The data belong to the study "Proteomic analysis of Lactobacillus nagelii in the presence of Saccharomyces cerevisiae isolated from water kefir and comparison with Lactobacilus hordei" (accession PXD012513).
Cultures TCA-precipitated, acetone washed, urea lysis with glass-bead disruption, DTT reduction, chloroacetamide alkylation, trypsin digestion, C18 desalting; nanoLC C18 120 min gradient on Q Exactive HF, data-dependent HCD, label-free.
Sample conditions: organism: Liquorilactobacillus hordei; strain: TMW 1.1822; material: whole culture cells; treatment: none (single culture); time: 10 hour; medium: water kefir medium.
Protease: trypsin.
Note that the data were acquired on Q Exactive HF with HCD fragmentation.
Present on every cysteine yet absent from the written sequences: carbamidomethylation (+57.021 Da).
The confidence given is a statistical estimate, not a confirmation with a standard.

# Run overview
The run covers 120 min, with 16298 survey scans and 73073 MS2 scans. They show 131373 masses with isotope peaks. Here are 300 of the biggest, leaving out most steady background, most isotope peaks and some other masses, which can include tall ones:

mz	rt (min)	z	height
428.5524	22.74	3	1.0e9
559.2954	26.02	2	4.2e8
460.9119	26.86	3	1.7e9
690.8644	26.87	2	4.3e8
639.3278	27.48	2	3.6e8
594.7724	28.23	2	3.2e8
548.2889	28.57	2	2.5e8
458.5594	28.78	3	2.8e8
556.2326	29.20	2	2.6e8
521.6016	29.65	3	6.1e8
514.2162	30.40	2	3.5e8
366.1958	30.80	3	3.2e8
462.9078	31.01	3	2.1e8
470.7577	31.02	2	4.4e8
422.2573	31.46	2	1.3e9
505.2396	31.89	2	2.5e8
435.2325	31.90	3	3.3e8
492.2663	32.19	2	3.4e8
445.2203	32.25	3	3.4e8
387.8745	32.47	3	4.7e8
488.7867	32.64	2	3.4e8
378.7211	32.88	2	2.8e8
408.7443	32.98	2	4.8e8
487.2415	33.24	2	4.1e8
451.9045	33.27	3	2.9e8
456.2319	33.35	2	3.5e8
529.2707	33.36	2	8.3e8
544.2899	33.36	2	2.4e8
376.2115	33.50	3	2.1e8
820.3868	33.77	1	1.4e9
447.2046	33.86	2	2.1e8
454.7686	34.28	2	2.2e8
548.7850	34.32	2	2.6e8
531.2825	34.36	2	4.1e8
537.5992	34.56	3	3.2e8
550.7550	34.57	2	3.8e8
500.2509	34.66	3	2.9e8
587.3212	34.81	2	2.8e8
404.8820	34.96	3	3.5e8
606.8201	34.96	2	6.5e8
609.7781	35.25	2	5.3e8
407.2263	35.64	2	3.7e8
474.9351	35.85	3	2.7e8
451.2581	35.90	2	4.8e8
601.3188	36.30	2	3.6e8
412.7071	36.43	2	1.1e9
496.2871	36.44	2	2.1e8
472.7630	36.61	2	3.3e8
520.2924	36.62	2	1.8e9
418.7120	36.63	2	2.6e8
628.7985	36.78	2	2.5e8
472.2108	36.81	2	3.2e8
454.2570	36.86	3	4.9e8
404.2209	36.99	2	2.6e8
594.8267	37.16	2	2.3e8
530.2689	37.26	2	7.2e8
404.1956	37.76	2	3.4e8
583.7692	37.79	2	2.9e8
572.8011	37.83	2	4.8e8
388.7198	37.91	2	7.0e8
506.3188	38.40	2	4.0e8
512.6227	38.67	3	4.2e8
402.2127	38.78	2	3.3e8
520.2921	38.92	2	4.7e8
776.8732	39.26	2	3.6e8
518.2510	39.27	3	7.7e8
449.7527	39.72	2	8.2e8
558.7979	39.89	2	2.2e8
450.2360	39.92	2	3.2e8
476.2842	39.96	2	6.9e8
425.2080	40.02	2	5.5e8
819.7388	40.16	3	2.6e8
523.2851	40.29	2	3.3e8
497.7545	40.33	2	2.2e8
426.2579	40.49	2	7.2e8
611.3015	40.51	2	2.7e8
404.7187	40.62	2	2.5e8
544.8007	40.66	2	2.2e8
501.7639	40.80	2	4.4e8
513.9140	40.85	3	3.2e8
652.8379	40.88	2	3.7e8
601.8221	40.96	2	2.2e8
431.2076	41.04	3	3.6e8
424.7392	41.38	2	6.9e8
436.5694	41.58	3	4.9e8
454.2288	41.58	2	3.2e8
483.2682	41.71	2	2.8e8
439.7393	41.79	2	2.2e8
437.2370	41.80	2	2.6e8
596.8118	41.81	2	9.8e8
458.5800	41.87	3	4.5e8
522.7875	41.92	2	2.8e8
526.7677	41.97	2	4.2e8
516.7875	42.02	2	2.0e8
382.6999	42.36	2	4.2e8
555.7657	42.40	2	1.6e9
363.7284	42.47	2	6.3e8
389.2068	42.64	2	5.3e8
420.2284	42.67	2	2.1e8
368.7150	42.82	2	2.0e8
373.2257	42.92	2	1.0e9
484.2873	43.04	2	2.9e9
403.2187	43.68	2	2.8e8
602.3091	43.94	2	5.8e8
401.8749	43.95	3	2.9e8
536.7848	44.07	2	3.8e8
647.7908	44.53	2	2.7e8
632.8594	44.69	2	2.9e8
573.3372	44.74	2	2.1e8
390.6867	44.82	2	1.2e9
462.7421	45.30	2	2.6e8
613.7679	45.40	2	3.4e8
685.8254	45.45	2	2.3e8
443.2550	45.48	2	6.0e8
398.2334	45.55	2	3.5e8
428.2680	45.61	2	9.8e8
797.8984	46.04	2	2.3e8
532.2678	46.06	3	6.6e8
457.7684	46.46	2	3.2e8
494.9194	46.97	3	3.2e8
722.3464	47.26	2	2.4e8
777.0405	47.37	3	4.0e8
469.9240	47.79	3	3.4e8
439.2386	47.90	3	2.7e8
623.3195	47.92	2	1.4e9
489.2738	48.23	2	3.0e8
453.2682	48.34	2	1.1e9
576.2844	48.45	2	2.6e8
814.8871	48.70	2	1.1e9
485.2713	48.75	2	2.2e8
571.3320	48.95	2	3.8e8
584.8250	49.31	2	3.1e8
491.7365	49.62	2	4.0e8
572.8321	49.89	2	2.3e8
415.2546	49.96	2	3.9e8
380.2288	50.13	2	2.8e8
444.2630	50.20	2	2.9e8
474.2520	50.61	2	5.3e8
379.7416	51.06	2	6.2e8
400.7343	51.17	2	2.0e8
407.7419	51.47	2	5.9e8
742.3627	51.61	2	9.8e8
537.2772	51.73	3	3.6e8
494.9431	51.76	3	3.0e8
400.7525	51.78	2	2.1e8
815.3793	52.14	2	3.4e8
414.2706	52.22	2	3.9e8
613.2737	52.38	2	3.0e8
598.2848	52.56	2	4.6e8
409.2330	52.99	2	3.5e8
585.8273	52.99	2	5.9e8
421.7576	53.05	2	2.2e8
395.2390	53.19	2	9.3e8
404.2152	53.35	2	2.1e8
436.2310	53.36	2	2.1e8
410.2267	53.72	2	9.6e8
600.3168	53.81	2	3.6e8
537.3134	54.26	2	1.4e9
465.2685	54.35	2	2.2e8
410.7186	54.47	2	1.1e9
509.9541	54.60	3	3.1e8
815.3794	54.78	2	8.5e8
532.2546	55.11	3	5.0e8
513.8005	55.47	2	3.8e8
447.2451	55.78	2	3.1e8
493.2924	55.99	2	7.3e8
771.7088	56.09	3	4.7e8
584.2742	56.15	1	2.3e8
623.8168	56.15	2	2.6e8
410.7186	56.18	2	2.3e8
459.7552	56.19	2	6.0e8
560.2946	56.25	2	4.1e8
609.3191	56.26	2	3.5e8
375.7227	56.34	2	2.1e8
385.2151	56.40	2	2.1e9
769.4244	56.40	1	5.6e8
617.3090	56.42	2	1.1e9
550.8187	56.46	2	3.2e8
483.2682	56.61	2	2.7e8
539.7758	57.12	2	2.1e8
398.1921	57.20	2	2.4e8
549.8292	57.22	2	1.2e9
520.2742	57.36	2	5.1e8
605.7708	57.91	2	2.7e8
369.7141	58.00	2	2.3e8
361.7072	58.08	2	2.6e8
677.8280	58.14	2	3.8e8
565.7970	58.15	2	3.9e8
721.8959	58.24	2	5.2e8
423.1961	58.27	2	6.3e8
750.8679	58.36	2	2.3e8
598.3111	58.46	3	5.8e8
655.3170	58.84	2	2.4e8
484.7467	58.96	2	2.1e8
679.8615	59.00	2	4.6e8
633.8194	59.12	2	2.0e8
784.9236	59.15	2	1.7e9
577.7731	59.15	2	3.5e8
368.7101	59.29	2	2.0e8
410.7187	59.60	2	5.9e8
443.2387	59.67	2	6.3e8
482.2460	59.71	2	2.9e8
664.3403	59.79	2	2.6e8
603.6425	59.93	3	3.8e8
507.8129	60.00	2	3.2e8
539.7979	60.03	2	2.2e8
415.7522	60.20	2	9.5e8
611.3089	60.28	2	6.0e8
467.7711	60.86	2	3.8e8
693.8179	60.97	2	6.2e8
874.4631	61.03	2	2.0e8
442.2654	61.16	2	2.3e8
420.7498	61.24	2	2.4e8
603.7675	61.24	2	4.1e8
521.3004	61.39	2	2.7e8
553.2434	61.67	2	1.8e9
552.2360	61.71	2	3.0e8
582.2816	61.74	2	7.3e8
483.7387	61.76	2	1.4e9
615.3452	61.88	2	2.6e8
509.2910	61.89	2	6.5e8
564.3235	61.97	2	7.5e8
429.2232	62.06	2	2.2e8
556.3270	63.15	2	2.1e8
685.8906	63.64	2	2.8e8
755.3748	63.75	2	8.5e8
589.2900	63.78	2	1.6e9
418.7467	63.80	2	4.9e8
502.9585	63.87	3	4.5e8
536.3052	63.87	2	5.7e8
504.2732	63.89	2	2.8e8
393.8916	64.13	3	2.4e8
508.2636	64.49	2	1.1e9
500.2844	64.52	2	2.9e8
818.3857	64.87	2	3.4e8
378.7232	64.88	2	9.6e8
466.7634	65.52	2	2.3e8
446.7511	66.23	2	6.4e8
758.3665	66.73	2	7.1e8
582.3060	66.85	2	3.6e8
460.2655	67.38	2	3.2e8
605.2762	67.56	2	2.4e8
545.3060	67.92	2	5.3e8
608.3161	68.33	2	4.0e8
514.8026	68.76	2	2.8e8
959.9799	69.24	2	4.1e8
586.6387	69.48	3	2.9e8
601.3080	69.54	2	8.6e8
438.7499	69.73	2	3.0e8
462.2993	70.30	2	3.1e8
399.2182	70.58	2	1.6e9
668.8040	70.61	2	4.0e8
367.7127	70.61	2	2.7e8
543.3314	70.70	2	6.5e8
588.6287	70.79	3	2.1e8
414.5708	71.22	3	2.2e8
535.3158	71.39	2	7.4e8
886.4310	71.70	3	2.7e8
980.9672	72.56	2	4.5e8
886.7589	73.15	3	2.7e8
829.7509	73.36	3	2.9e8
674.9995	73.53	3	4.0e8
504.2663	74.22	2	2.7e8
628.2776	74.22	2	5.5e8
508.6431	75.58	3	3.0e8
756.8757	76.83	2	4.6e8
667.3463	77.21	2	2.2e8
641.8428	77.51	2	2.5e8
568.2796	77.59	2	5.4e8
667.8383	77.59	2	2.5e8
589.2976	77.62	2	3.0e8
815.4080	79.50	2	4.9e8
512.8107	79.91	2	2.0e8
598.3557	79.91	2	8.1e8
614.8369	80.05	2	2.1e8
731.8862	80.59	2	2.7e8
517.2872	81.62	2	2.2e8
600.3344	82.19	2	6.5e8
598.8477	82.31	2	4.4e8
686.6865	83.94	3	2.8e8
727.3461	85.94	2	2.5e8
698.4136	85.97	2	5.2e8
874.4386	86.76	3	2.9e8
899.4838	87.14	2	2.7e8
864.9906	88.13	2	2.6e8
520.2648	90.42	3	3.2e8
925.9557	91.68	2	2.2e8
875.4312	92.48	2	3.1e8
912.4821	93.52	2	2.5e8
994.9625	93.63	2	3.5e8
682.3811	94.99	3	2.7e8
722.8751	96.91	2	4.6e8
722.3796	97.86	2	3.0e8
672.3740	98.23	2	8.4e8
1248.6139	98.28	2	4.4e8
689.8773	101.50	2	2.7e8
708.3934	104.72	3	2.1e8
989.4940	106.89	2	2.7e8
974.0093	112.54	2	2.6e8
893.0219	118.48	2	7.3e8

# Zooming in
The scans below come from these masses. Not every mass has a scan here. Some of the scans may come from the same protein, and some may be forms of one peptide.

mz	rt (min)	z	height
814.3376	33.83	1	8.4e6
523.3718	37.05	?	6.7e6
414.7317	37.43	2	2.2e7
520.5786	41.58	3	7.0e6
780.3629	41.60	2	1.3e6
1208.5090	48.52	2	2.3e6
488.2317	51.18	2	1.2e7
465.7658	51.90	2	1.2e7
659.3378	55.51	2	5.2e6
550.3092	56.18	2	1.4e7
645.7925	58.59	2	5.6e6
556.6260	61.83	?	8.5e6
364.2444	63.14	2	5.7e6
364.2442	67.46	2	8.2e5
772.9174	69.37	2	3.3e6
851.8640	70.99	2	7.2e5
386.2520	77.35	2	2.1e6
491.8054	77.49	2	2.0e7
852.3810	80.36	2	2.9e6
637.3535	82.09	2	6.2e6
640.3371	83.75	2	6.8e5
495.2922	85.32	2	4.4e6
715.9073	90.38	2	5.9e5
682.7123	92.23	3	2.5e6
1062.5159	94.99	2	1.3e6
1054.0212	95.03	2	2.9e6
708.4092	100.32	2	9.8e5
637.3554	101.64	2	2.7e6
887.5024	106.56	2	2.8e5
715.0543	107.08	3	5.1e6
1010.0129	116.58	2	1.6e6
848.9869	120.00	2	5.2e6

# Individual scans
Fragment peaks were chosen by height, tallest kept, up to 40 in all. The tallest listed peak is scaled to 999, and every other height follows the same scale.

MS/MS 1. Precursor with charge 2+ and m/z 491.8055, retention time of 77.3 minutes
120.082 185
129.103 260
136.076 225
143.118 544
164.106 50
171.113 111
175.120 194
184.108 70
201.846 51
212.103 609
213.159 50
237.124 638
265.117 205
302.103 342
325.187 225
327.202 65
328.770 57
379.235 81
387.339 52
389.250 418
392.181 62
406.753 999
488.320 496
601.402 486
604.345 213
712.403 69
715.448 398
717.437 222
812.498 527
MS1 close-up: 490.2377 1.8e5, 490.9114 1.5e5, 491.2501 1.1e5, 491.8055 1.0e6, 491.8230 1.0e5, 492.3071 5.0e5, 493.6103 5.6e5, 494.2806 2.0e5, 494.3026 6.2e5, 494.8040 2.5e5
Peak assignments: y1 175.120, y3 389.250, y4 488.320, y5 601.402, y6 715.448, y7 812.498, y7(2+) 406.753, b2 171.113, a2 143.118, PN-28 internal 184.108, PN internal 212.103, IV internal 213.159, IPN internal 325.187, NIV internal 327.202
Candidate: GIPNIVLTR
How sure: 99%

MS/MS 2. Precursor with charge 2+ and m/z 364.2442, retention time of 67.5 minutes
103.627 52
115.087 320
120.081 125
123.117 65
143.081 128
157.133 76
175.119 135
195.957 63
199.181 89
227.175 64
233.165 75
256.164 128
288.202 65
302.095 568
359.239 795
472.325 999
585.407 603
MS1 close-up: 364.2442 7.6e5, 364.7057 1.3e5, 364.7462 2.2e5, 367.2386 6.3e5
Peak assignments: y1 175.119, y3 359.239, y4 472.325, y5 585.407, b2 143.081, b3 256.164, a2 115.087, LL-28 internal 199.181, LL internal 227.175
Candidate: AALLIAR
How sure: 40%
Other contenders: ALALIAR (confidence 35%)

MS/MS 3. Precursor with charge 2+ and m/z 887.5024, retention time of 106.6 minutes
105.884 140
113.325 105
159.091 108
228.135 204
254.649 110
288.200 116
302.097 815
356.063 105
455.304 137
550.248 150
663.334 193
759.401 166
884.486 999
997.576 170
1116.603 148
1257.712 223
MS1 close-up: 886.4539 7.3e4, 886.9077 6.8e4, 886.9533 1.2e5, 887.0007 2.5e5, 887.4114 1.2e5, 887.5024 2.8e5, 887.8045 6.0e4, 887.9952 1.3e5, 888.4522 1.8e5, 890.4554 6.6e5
Peak assignments: y8 884.486, y9 997.576, y11 1257.712, b6 663.334, LN internal 228.135
Candidate: IDSSLFLIPEQGVLNK at M+1
How sure: 90%

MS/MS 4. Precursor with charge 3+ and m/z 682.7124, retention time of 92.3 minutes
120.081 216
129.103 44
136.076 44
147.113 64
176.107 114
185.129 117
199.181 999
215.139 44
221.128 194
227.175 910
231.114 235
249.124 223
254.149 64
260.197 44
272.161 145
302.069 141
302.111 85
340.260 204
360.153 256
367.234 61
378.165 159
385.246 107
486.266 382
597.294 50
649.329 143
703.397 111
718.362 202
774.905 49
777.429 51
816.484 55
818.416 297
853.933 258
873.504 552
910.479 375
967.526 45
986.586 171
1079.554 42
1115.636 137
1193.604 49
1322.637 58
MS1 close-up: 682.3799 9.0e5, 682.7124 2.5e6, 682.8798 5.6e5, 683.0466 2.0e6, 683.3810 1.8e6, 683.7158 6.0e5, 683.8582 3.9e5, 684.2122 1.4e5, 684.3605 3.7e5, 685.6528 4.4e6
Peak assignments: y1 147.113, y4 486.266, y5 649.329, y6 777.429, y9 1079.554, y10 1193.604, y10(2+) 597.294, y11 1322.637, y12(2+) 718.362, y13(2+) 774.905, y14(2+) 818.416, y15(2+) 853.933, y16(2+) 910.479, b2 227.175, b3 340.260, y1-18 129.103, a2 199.181, LA internal 185.129, LAS-18 internal 254.149, LAS internal 272.161, LLAS internal 385.246, Imm-Y 136.076
Candidate: LLLASILENSSQKYPNQK
How sure: 99%
Likely also present: FTELGLSENILK, charge 2, m/z 682.38; its peaks: b2 249.124, y2 260.197, b3 378.165, y6 703.397, y7 816.484, y8 873.504, y9 986.586, y10 1115.636

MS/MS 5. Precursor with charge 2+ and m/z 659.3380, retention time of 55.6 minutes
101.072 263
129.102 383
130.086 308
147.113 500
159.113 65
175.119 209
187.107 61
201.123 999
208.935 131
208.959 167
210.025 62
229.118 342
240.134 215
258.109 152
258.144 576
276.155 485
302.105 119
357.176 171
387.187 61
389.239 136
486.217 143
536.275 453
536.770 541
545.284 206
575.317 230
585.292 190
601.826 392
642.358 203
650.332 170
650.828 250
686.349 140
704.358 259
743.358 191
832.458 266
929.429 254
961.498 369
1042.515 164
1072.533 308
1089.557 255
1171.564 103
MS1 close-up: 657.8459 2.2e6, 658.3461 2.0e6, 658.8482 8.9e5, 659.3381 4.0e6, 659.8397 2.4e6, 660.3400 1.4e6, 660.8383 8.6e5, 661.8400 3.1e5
Peak assignments: y1 147.113, y2 276.155, y3 389.239, y4 575.317, y5 704.358, y6 832.458, y7 961.498, y8 1089.557, y8(2+) 545.284, y9(2+) 601.826, b2 229.118, b3 357.176, b4 486.217, b6 743.358, b7 929.429, b8 1042.515, b9 1171.564, y1-18 129.102, y1-17 130.086, y2-18 258.144, y5-18 686.349, y8-17 1072.533, y8-18(2+) 536.275, y8-17(2+) 536.770, a2 201.123, precursor-18(2+) 650.332, precursor-17(2+) 650.828, QE internal 258.109, EKE internal 387.187, Imm-Q 101.072
Candidate: DLQEKEWIEK
How sure: 99%

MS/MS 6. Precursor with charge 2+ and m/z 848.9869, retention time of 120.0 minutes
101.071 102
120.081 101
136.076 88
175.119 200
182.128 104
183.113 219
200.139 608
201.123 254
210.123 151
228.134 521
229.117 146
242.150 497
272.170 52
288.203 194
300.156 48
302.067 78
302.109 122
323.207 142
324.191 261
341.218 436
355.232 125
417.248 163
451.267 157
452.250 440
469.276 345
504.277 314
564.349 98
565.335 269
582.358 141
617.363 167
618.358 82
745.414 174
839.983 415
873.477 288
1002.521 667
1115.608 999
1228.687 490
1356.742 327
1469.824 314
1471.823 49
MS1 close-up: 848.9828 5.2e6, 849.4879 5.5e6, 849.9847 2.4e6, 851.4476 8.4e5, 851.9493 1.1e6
Peak assignments: y1 175.119, y2 288.203, y3 417.248, y4 504.277, y5 617.363, y6 745.414, y7 873.477, y8 1002.521, y9 1115.608, y10 1228.687, y11 1356.742, y12 1469.824, b2 228.134, b3 341.218, b4 469.276, b5 582.358, b2-18 210.123, b3-18 323.207, b3-17 324.191, b4-18 451.267, b4-17 452.250, b5-18 564.349, b5-17 565.335, a1 101.071, a2 200.139, precursor-18(2+) 839.983, LS-18 internal 183.113, LS internal 201.123, LQ internal 242.150, LQI internal 355.232
Candidate: QVLQIIEQQLSELR
How sure: 99%

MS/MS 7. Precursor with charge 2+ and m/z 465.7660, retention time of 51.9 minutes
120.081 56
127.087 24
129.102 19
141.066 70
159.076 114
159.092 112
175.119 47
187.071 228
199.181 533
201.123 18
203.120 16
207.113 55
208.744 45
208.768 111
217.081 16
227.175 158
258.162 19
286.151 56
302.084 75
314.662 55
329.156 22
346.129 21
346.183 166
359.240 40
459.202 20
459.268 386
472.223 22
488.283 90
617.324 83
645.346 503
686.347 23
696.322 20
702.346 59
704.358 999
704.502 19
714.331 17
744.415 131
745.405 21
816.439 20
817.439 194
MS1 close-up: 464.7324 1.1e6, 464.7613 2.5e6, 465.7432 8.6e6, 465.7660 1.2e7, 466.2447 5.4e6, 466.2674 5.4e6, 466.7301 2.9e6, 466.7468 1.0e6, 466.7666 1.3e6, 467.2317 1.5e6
Peak assignments: y1 175.119, y3 359.240, y4 488.283, y5 617.324, y6 704.358, y7 817.439, b2 227.175, y6-18 686.347, a2 199.181, LS internal 201.123, SE internal 217.081
Candidate: ILSEELAR
How sure: 99%

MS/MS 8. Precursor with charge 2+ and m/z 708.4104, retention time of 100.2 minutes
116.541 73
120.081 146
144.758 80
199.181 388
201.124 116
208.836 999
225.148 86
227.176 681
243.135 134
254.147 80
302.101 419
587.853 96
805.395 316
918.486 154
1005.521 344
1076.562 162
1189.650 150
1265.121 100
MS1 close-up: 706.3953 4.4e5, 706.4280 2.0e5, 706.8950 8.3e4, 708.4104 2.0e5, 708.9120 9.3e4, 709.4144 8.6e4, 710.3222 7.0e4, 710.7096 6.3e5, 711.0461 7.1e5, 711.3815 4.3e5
Peak assignments: y7 805.395, y8 918.486, y9 1005.521, y10 1076.562, y11 1189.650, b2 227.176, a2 199.181, SI internal 201.124, LE internal 243.135
Candidate: LLLASILENSSQK
How sure: 90%

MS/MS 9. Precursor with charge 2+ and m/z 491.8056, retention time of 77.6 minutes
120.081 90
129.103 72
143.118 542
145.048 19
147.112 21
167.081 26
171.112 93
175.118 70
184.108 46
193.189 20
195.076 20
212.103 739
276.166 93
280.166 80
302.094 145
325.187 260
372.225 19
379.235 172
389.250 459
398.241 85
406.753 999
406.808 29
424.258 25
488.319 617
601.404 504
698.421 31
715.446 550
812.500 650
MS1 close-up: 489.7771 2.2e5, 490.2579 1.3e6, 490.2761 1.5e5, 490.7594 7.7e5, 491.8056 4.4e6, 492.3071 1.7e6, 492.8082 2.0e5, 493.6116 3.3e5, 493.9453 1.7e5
The same precursor as scan 1 and at about the same time. The peaks in common include that scan's b2, y1, y3, y4, y5, y6, y7 and y7(2+).
Peak assignments: y1 175.118, y2 276.166, y3 389.250, y4 488.319, y5 601.404, y6 715.446, y7 812.500, y7(2+) 406.753, b2 171.112, y3-17 372.225, y6-17 698.421, y7-17(2+) 398.241, a2 143.118, PN-28 internal 184.108, PN internal 212.103, IPN internal 325.187, PNIV internal 424.258
Candidate: GIPNIVLTR
How sure: 99%

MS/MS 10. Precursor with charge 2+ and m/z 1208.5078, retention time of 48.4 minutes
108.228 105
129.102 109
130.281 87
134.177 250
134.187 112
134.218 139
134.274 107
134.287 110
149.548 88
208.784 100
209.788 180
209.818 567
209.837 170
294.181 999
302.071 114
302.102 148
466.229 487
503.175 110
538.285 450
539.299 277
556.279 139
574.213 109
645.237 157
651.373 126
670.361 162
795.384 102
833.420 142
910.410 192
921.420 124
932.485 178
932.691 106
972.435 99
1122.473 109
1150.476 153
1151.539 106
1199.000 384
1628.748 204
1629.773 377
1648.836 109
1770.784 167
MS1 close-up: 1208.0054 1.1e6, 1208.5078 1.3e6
Peak assignments: none made
Candidate: no reliable match

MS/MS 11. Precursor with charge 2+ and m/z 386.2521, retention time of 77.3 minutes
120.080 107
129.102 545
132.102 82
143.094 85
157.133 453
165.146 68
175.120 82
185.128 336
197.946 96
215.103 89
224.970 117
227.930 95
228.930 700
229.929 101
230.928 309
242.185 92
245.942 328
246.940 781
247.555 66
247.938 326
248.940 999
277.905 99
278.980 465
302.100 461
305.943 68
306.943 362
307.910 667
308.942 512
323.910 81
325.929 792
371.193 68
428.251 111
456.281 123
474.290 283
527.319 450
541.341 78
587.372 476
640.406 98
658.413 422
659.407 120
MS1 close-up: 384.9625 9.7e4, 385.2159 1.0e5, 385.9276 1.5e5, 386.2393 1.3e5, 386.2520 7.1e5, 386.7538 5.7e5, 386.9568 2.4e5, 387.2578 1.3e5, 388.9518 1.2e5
Peak assignments: y1 132.102, y4 474.290, y5 587.372, y6 658.413, b2 185.128, b5 541.341, b6 640.406, y4-18 456.281, a2 157.133, AIKD internal 428.251
Candidate: IAIKDVI
How sure: 98%

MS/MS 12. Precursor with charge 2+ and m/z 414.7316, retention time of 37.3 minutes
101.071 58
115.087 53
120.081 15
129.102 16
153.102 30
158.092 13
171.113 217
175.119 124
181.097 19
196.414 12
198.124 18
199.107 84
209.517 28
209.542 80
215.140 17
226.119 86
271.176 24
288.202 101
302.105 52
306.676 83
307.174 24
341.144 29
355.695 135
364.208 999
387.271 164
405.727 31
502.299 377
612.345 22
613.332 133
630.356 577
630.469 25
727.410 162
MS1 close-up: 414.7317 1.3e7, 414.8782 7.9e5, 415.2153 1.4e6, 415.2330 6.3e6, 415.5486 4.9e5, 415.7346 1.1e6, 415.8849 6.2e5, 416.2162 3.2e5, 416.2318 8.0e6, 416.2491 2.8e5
Peak assignments: y1 175.119, y2 288.202, y3 387.271, y4 502.299, y5 630.356, y6 727.410, y6(2+) 364.208, b2 199.107, y1-17 158.092, y2-17 271.176, y5-18 612.345, y5-17 613.332, y5-18(2+) 306.676, y6-17(2+) 355.695, b2-18 181.097, a2 171.113, precursor-18(2+) 405.727, PQ-28 internal 198.124, PQ internal 226.119, PQD internal 341.144, Imm-Q 101.071
Candidate: TPQDVLR
How sure: 99%

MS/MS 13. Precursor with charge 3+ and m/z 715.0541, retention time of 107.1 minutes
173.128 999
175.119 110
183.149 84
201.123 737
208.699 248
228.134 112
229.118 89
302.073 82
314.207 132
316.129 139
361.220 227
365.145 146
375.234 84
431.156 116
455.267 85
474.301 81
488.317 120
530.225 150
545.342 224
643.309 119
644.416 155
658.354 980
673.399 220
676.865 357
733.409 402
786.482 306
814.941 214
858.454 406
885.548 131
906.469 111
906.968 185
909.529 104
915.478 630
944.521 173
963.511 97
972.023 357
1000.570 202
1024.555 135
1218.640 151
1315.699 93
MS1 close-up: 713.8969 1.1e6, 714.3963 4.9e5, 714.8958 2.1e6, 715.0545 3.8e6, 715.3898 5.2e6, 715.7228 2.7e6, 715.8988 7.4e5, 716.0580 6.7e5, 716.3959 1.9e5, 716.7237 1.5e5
Peak assignments: y1 175.119, y3 375.234, y4 488.317, y6 644.416, y8 909.529, y8(2+) 455.267, y9 1024.555, y12(2+) 676.865, y13(2+) 733.409, y14(2+) 814.941, y15(2+) 858.454, y16(2+) 915.478, y17(2+) 972.023, b2 201.123, b3 314.207, y16-18(2+) 906.469, y16-17(2+) 906.968, y17-17(2+) 963.511, a2 173.128, IN internal 228.134, LD internal 229.118, NSY internal 365.145
Candidate: SLINSYLSQLDHQGVLLSR
How sure: 99%

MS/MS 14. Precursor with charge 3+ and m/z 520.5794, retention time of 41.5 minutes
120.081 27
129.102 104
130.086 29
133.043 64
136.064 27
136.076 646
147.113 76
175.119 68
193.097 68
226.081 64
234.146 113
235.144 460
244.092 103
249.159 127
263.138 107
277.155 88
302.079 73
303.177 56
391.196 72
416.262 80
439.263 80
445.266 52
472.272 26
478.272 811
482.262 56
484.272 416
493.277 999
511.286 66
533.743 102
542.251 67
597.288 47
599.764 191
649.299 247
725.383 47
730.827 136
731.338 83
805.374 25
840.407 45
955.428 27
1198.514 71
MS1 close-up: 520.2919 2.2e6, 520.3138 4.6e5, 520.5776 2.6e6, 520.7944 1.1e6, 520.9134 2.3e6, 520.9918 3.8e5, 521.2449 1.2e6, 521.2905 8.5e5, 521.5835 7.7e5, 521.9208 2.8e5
Peak assignments: y1 147.113, y2 234.146, y4 482.262, y5 597.288, y6 725.383, y7 840.407, y8 955.428, y9(2+) 542.251, y10 1198.514, y10(2+) 599.764, y11(2+) 649.299, y12(2+) 730.827, b2 263.138, y1-18 129.102, y1-17 130.086, y9-17(2+) 533.743, a2 235.144, DQ internal 244.092, Imm-F 120.081, Imm-Y 136.076
Candidate: VYVDQDDKDTFSK
How sure: 99%

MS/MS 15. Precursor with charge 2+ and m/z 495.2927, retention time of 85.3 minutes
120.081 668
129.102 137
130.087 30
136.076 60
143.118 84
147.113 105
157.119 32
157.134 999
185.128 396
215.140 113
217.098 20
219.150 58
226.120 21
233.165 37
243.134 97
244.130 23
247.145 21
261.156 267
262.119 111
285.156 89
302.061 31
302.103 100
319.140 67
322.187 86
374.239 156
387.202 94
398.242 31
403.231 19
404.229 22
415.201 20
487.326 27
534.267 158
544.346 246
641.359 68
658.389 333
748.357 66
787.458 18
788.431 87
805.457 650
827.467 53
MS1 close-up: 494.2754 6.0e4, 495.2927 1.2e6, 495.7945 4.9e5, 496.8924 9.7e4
Peak assignments: y1 147.113, y2 261.156, y3 374.239, y4 487.326, y5 544.346, y6 658.389, y7 805.457, y7(2+) 403.231, b2 185.128, y1-18 129.102, y1-17 130.087, y2-17 244.130, y6-17 641.359, y7-17 788.431, a2 157.134, FN internal 262.119, NGL internal 285.156, FNG internal 319.140, NGLL internal 398.242, Imm-F 120.081
Candidate: ALFNGLLNK
How sure: 99%

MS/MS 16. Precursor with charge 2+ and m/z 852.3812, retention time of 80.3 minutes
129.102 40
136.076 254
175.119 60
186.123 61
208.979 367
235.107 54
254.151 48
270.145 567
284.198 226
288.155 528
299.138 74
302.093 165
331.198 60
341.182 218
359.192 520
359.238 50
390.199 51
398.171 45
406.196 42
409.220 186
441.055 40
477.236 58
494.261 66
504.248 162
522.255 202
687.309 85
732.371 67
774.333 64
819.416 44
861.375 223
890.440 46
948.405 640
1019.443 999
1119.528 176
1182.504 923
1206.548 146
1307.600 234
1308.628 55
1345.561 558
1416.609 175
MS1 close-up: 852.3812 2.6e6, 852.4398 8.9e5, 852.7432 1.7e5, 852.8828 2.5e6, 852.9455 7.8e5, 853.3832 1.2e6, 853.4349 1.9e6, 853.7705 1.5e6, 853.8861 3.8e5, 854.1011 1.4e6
Peak assignments: y1 175.119, y3 409.220, y5 687.309, y7 861.375, y8 948.405, y9 1019.443, y10 1182.504, y11 1345.561, y12 1416.609, b3 288.155, b4 359.192, b5 522.255, b3-18 270.145, b4-18 341.182, b5-18 504.248, a4 331.198, a5 494.261, AY internal 235.107, AYY internal 398.171, Imm-Y 136.076
Candidate: SSLAYYASSSYDSFR
How sure: 99%

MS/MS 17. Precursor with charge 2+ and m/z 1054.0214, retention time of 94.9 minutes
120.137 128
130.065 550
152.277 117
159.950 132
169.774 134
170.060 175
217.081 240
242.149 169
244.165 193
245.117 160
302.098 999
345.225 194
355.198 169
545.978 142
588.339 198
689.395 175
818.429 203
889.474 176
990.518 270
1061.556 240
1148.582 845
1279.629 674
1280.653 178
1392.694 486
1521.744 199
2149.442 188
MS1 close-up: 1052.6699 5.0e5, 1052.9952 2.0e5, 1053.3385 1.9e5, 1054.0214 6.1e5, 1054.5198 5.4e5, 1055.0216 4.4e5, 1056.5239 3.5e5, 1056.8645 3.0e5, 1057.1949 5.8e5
Peak assignments: y3 345.225, y6 588.339, y7 689.395, y8 818.429, y9 889.474, y10 990.518, y11 1061.556, y12 1148.582, y13 1279.629, y14 1392.694, y15 1521.744, b2 217.081, LQ internal 242.149
Candidate: SELQQELMSATAETSGVGIR
How sure: 99%

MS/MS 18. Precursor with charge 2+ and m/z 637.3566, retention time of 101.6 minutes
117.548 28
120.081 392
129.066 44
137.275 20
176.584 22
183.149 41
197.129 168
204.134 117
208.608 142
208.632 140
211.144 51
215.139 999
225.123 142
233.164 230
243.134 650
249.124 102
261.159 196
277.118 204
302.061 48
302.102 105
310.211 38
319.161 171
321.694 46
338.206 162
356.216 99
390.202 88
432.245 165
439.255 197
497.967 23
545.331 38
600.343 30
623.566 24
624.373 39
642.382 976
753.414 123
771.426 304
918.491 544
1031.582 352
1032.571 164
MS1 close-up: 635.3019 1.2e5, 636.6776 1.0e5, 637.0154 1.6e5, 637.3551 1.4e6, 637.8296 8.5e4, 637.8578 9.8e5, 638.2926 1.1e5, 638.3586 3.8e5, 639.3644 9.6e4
Peak assignments: y2 204.134, y3 319.161, y4 432.245, y5 545.331, y6 642.382, y6(2+) 321.694, y7 771.426, y8 918.491, y9 1031.582, b2 243.134, b3 356.216, y6-18 624.373, y7-18 753.414, b2-18 225.123, b3-18 338.206, a2 215.139, PL-28 internal 183.149, PL internal 211.144, IF-28 internal 233.164, FE-28 internal 249.124, IF internal 261.159, FE internal 277.118, IFE internal 390.202, PLLD internal 439.255, Imm-F 120.081
Candidate: EIIFEPLLDGK
How sure: 99%

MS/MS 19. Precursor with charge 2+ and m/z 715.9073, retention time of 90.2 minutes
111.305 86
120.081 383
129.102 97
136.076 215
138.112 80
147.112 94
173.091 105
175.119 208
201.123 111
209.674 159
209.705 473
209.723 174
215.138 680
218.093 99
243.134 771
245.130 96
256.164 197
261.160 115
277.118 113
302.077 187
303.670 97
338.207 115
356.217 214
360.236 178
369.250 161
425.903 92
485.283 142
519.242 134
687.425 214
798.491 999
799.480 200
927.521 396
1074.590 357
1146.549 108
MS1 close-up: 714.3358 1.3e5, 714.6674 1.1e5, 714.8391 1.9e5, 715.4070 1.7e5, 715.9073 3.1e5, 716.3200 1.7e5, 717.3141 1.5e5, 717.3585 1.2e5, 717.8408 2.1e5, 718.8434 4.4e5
Peak assignments: y1 175.119, y3 360.236, y7 798.491, y8 927.521, y9 1074.590, b2 243.134, b3 356.217, b3-18 338.207, a2 215.138, IF internal 261.160, FE internal 277.118, Imm-F 120.081
Candidate: EIIFEPLLDGKR at M+1
How sure: 99%

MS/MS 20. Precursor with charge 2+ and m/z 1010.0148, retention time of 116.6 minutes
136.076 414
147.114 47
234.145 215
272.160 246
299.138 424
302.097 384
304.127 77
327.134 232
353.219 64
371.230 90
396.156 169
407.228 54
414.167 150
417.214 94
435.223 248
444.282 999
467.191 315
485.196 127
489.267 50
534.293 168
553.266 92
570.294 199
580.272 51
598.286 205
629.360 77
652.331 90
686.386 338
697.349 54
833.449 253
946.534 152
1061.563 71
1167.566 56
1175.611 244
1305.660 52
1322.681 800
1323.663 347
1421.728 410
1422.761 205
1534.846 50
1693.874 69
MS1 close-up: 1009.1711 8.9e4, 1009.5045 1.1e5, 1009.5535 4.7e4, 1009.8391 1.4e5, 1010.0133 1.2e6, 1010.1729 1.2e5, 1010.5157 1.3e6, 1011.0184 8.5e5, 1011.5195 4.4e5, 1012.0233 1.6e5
Peak assignments: y1 147.114, y2 234.145, y4 444.282, y6 629.360, y7 686.386, y8 833.449, y9 946.534, y10 1061.563, y11 1175.611, y12 1322.681, y13 1421.728, y14 1534.846, b2 327.134, b3 414.167, b4 485.196, b5 598.286, b6 697.349, y12-17 1305.660, b3-18 396.156, b4-18 467.191, b5-18 580.272, a2 299.138, a5 570.294, SAL internal 272.160, SALV internal 371.230, YSAL internal 435.223, Imm-Y 136.076
Candidate: YYSALVFNDLFGGQPLSK
How sure: 99%

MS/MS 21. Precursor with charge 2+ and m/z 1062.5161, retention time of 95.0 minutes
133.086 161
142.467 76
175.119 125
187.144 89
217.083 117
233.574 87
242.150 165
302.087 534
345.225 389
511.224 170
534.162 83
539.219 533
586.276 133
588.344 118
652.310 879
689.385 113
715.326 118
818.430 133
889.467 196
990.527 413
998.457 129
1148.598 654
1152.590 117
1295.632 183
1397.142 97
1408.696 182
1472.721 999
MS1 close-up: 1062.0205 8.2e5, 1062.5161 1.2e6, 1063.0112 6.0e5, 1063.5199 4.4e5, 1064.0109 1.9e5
Peak assignments: y1 175.119, y3 345.225, y6 588.344, y7 689.385, y8 818.430, y9 889.467, y10 990.527, y12 1148.598, y13 1295.632, y14 1408.696, b2 217.083, b5 586.276, b6 715.326, LQ internal 242.150
Candidate: SELQQELM(ox)SATAETSGVGIR at M+1
How sure: 99%

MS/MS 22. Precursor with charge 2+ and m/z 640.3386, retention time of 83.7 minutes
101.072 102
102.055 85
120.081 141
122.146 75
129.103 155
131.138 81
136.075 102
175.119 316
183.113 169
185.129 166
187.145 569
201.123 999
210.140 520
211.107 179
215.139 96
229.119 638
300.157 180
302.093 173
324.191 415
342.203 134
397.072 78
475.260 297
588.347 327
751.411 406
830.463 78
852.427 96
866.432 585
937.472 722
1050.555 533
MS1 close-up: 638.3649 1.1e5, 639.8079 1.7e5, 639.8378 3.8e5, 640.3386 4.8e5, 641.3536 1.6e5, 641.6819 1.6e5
Peak assignments: y1 175.119, y4 475.260, y5 588.347, y6 751.411, y7 866.432, y8 937.472, y9 1050.555, b2 229.119, b3 342.203, b2-18 211.107, b3-18 324.191, a1 102.055, a2 201.123, LA internal 185.129, LAD internal 300.157, Imm-Y 136.075
Candidate: EVLADYINSVR at M+1
How sure: 99%

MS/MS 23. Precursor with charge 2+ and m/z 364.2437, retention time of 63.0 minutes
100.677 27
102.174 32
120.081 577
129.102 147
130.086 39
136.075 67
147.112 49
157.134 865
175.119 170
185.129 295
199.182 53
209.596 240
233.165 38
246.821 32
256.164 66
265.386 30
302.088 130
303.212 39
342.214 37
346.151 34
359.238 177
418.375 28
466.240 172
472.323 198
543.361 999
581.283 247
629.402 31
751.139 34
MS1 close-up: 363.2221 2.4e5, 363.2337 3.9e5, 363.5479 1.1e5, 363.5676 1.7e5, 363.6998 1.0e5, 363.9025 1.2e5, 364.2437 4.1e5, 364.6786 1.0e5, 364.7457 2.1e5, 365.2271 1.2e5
Peak assignments: y1 175.119, y3 359.238, y4 472.323, y5 543.361, b2 185.129, b3 256.164, y3-17 342.214, a2 157.134
Candidate: ALALIAR
How sure: 90%

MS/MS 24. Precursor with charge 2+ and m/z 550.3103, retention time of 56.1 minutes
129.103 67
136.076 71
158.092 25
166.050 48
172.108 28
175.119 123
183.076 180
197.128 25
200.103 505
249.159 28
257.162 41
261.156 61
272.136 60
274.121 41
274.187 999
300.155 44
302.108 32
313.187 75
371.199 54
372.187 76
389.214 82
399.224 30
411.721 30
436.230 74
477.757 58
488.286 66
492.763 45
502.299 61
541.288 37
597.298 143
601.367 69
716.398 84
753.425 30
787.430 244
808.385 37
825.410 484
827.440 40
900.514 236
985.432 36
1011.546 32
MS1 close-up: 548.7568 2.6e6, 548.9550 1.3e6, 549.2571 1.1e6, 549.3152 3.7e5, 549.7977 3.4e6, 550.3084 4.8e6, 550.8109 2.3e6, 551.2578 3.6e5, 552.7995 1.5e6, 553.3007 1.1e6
Peak assignments: none made
Candidate: not identified

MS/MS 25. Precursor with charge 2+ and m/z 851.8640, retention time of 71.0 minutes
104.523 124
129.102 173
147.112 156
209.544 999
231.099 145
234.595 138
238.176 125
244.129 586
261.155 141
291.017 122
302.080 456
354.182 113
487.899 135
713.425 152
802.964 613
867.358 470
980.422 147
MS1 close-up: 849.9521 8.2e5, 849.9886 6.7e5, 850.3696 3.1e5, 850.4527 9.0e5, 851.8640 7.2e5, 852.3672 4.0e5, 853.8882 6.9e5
Peak assignments: none made
Candidate: unknown

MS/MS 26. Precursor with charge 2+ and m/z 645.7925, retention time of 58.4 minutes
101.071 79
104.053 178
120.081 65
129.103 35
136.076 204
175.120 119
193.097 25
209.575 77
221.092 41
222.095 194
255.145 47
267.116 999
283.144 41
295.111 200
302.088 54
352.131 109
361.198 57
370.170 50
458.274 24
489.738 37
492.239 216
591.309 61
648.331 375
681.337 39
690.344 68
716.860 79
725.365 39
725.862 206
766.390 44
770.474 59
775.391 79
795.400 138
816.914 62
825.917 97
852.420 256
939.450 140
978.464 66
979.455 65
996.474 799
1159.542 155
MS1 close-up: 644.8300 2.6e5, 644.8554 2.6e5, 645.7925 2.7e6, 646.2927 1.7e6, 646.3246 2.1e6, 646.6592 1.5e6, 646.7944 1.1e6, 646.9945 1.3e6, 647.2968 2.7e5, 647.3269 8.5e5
Peak assignments: y1 175.120, y4 492.239, y5 591.309, y6 648.331, y7 795.400, y8 852.420, y9 939.450, y10 996.474, y11 1159.542, b2 295.111, b3 352.131, y10-18 978.464, y10-17 979.455, y10-18(2+) 489.738, a2 267.116, YG-28 internal 193.097, YG internal 221.092, Imm-M 104.053, Imm-F 120.081, Imm-Y 136.076
Candidate: MYGSGFGVSTER
How sure: 99%

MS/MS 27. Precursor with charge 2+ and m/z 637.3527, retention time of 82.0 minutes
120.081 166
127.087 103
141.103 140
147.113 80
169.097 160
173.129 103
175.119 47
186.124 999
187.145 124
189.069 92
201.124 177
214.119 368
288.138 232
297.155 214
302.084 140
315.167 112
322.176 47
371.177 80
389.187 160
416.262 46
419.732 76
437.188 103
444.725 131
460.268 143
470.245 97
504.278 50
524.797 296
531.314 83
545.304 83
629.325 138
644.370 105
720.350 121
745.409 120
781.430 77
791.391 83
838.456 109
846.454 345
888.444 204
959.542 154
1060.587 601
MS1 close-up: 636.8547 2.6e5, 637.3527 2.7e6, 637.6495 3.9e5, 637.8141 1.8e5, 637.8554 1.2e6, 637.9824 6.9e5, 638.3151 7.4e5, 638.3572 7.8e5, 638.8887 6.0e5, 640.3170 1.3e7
Peak assignments: y1 147.113, y5 531.314, y7 745.409, y8 846.454, y9 959.542, y10 1060.587, b2 214.119, b3 315.167, y2-17 201.124, b3-18 297.155, a2 186.124
Candidate: NVTLTDVAEIAK
How sure: 99%

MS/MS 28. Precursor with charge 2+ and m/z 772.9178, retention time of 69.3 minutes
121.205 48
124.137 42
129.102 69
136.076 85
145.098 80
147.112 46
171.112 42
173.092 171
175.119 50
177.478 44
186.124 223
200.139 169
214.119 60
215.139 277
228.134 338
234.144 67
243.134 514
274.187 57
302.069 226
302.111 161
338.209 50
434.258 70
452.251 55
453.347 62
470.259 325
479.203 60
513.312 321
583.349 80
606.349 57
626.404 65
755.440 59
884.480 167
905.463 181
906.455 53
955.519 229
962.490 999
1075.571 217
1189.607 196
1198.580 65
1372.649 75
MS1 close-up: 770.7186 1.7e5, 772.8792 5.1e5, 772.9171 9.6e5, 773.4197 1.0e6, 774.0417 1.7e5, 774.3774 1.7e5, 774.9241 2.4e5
Peak assignments: y1 147.112, y2 234.144, y4 434.258, y6 606.349, y10 905.463, y11 962.490, y12 1075.571, y13 1189.607, b2 243.134, b4 470.259, b5 583.349, y1-18 129.102, b3-18 338.209, b4-18 452.251, a2 215.139, AT-28 internal 145.098, IG internal 171.112, AT internal 173.092, IN-28 internal 200.139, IN internal 228.134
Candidate: EIINIGGGNAATSISK
How sure: 99%

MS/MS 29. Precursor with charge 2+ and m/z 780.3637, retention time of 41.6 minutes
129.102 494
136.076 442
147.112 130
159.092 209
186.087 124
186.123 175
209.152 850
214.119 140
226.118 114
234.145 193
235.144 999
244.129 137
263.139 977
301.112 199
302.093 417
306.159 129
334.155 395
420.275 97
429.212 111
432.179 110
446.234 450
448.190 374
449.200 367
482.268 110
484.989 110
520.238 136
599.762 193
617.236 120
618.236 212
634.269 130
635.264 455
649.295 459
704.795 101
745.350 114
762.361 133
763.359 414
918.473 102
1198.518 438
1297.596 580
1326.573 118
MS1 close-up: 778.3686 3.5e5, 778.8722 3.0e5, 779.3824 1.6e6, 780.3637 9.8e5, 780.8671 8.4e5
The same neutral mass as scan 14, at another charge and at about the same time. Recurring here: scan 14's b2, y1, y2, y4, y10, y10(2+) and y11(2+).
Peak assignments: y1 147.112, y2 234.145, y4 482.268, y10 1198.518, y10(2+) 599.762, y11 1297.596, y11(2+) 649.295, b2 263.139, b11 1326.573, y1-18 129.102, a2 235.144, DK internal 244.129, Imm-Y 136.076
Candidate: VYVDQDDKDTFSK
How sure: 90%

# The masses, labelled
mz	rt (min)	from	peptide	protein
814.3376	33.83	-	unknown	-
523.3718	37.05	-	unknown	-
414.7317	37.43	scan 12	TPQDVLR	PTS N-acetylgalactosamine transporter subunit IIB (A0A3Q8CCS3)
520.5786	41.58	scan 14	VYVDQDDKDTFSK	PTS N-acetylgalactosamine transporter subunit IIB (A0A3Q8CCS3)
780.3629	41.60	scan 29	VYVDQDDKDTFSK	PTS N-acetylgalactosamine transporter subunit IIB (A0A3Q8CCS3)
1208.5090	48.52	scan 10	unknown	-
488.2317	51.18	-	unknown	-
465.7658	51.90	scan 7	ILSEELAR	Peptidase M16 (A0A3Q8CSI1)
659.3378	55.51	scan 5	DLQEKEWIEK	Peptidase M16 (A0A3Q8CSI1)
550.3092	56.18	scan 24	unknown	-
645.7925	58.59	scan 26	MYGSGFGVSTER	Peptidase M16 (A0A3Q8CSI1)
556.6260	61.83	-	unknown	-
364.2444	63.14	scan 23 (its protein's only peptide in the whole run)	ALALIAR	IS110 family transposase (A0A3Q8CEE0) (rests on one peptide)
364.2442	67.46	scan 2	AALLIAR (only a guess)	-
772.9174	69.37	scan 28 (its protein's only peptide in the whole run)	EIINIGGGNAATSISK	cheC (rests on one peptide)
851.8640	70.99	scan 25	unknown	-
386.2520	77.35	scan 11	IAIKDVI	PTS N-acetylgalactosamine transporter subunit IIB (A0A3Q8CCS3)
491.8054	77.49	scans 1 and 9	GIPNIVLTR	PTS N-acetylgalactosamine transporter subunit IIB (A0A3Q8CCS3)
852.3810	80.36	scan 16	SSLAYYASSSYDSFR	Peptidase M16 (A0A3Q8CSI1)
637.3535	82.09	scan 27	NVTLTDVAEIAK	Peptidase M16 (A0A3Q8CSI1)
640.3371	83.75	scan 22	EVLADYINSVR at M+1	Peptidase M16 (A0A3Q8CSI1)
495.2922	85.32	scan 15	ALFNGLLNK	Peptidase M16 (A0A3Q8CSI1)
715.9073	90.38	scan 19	EIIFEPLLDGKR at M+1	Peptidase M16 (A0A3Q8CSI1)
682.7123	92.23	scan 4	LLLASILENSSQKYPNQK	Peptidase M16 (A0A3Q8CSI1)
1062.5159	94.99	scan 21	SELQQELM(ox)SATAETSGVGIR at M+1	PTS N-acetylgalactosamine transporter subunit IIB (A0A3Q8CCS3)
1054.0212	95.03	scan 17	SELQQELMSATAETSGVGIR	PTS N-acetylgalactosamine transporter subunit IIB (A0A3Q8CCS3)
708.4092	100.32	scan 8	LLLASILENSSQK	Peptidase M16 (A0A3Q8CSI1)
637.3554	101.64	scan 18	EIIFEPLLDGK	Peptidase M16 (A0A3Q8CSI1)
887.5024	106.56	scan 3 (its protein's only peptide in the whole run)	IDSSLFLIPEQGVLNK at M+1	cheC (rests on one peptide)
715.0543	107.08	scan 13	SLINSYLSQLDHQGVLLSR	Peptidase M16 (A0A3Q8CSI1)
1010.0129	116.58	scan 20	YYSALVFNDLFGGQPLSK	Peptidase M16 (A0A3Q8CSI1)
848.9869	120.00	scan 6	QVLQIIEQQLSELR	Peptidase M16 (A0A3Q8CSI1)

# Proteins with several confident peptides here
- Scans 1, 9, 11, 12, 14, 17, 21 and 29: 5 peptides of PTS N-acetylgalactosamine transporter subunit IIB (BSQ49_04065, A0A3Q8CCS3, Liquorilactobacillus hordei). These scans cover residues 2-10, 43-62, 88-94, 123-135 and 154-160 of its 160 residues.
- Scans 3 and 28: 2 peptides of Chemotaxis protein CheC (cheC, A0A0A7RFQ8, Liquorilactobacillus hordei). These scans cover residues 13-28 and 173-188 of its 195 residues.
- Scans 4, 5, 6, 7, 8, 13, 15, 16, 18, 19, 20, 22, 26 and 27: 14 peptides of Peptidase M16 (BSQ49_03340, A0A3Q8CSI1, Liquorilactobacillus hordei). These scans cover residues 41-78, 113-124, 135-145, 270-287, 296-310, 326-339, 354-391 and 394-405 of its 424 residues.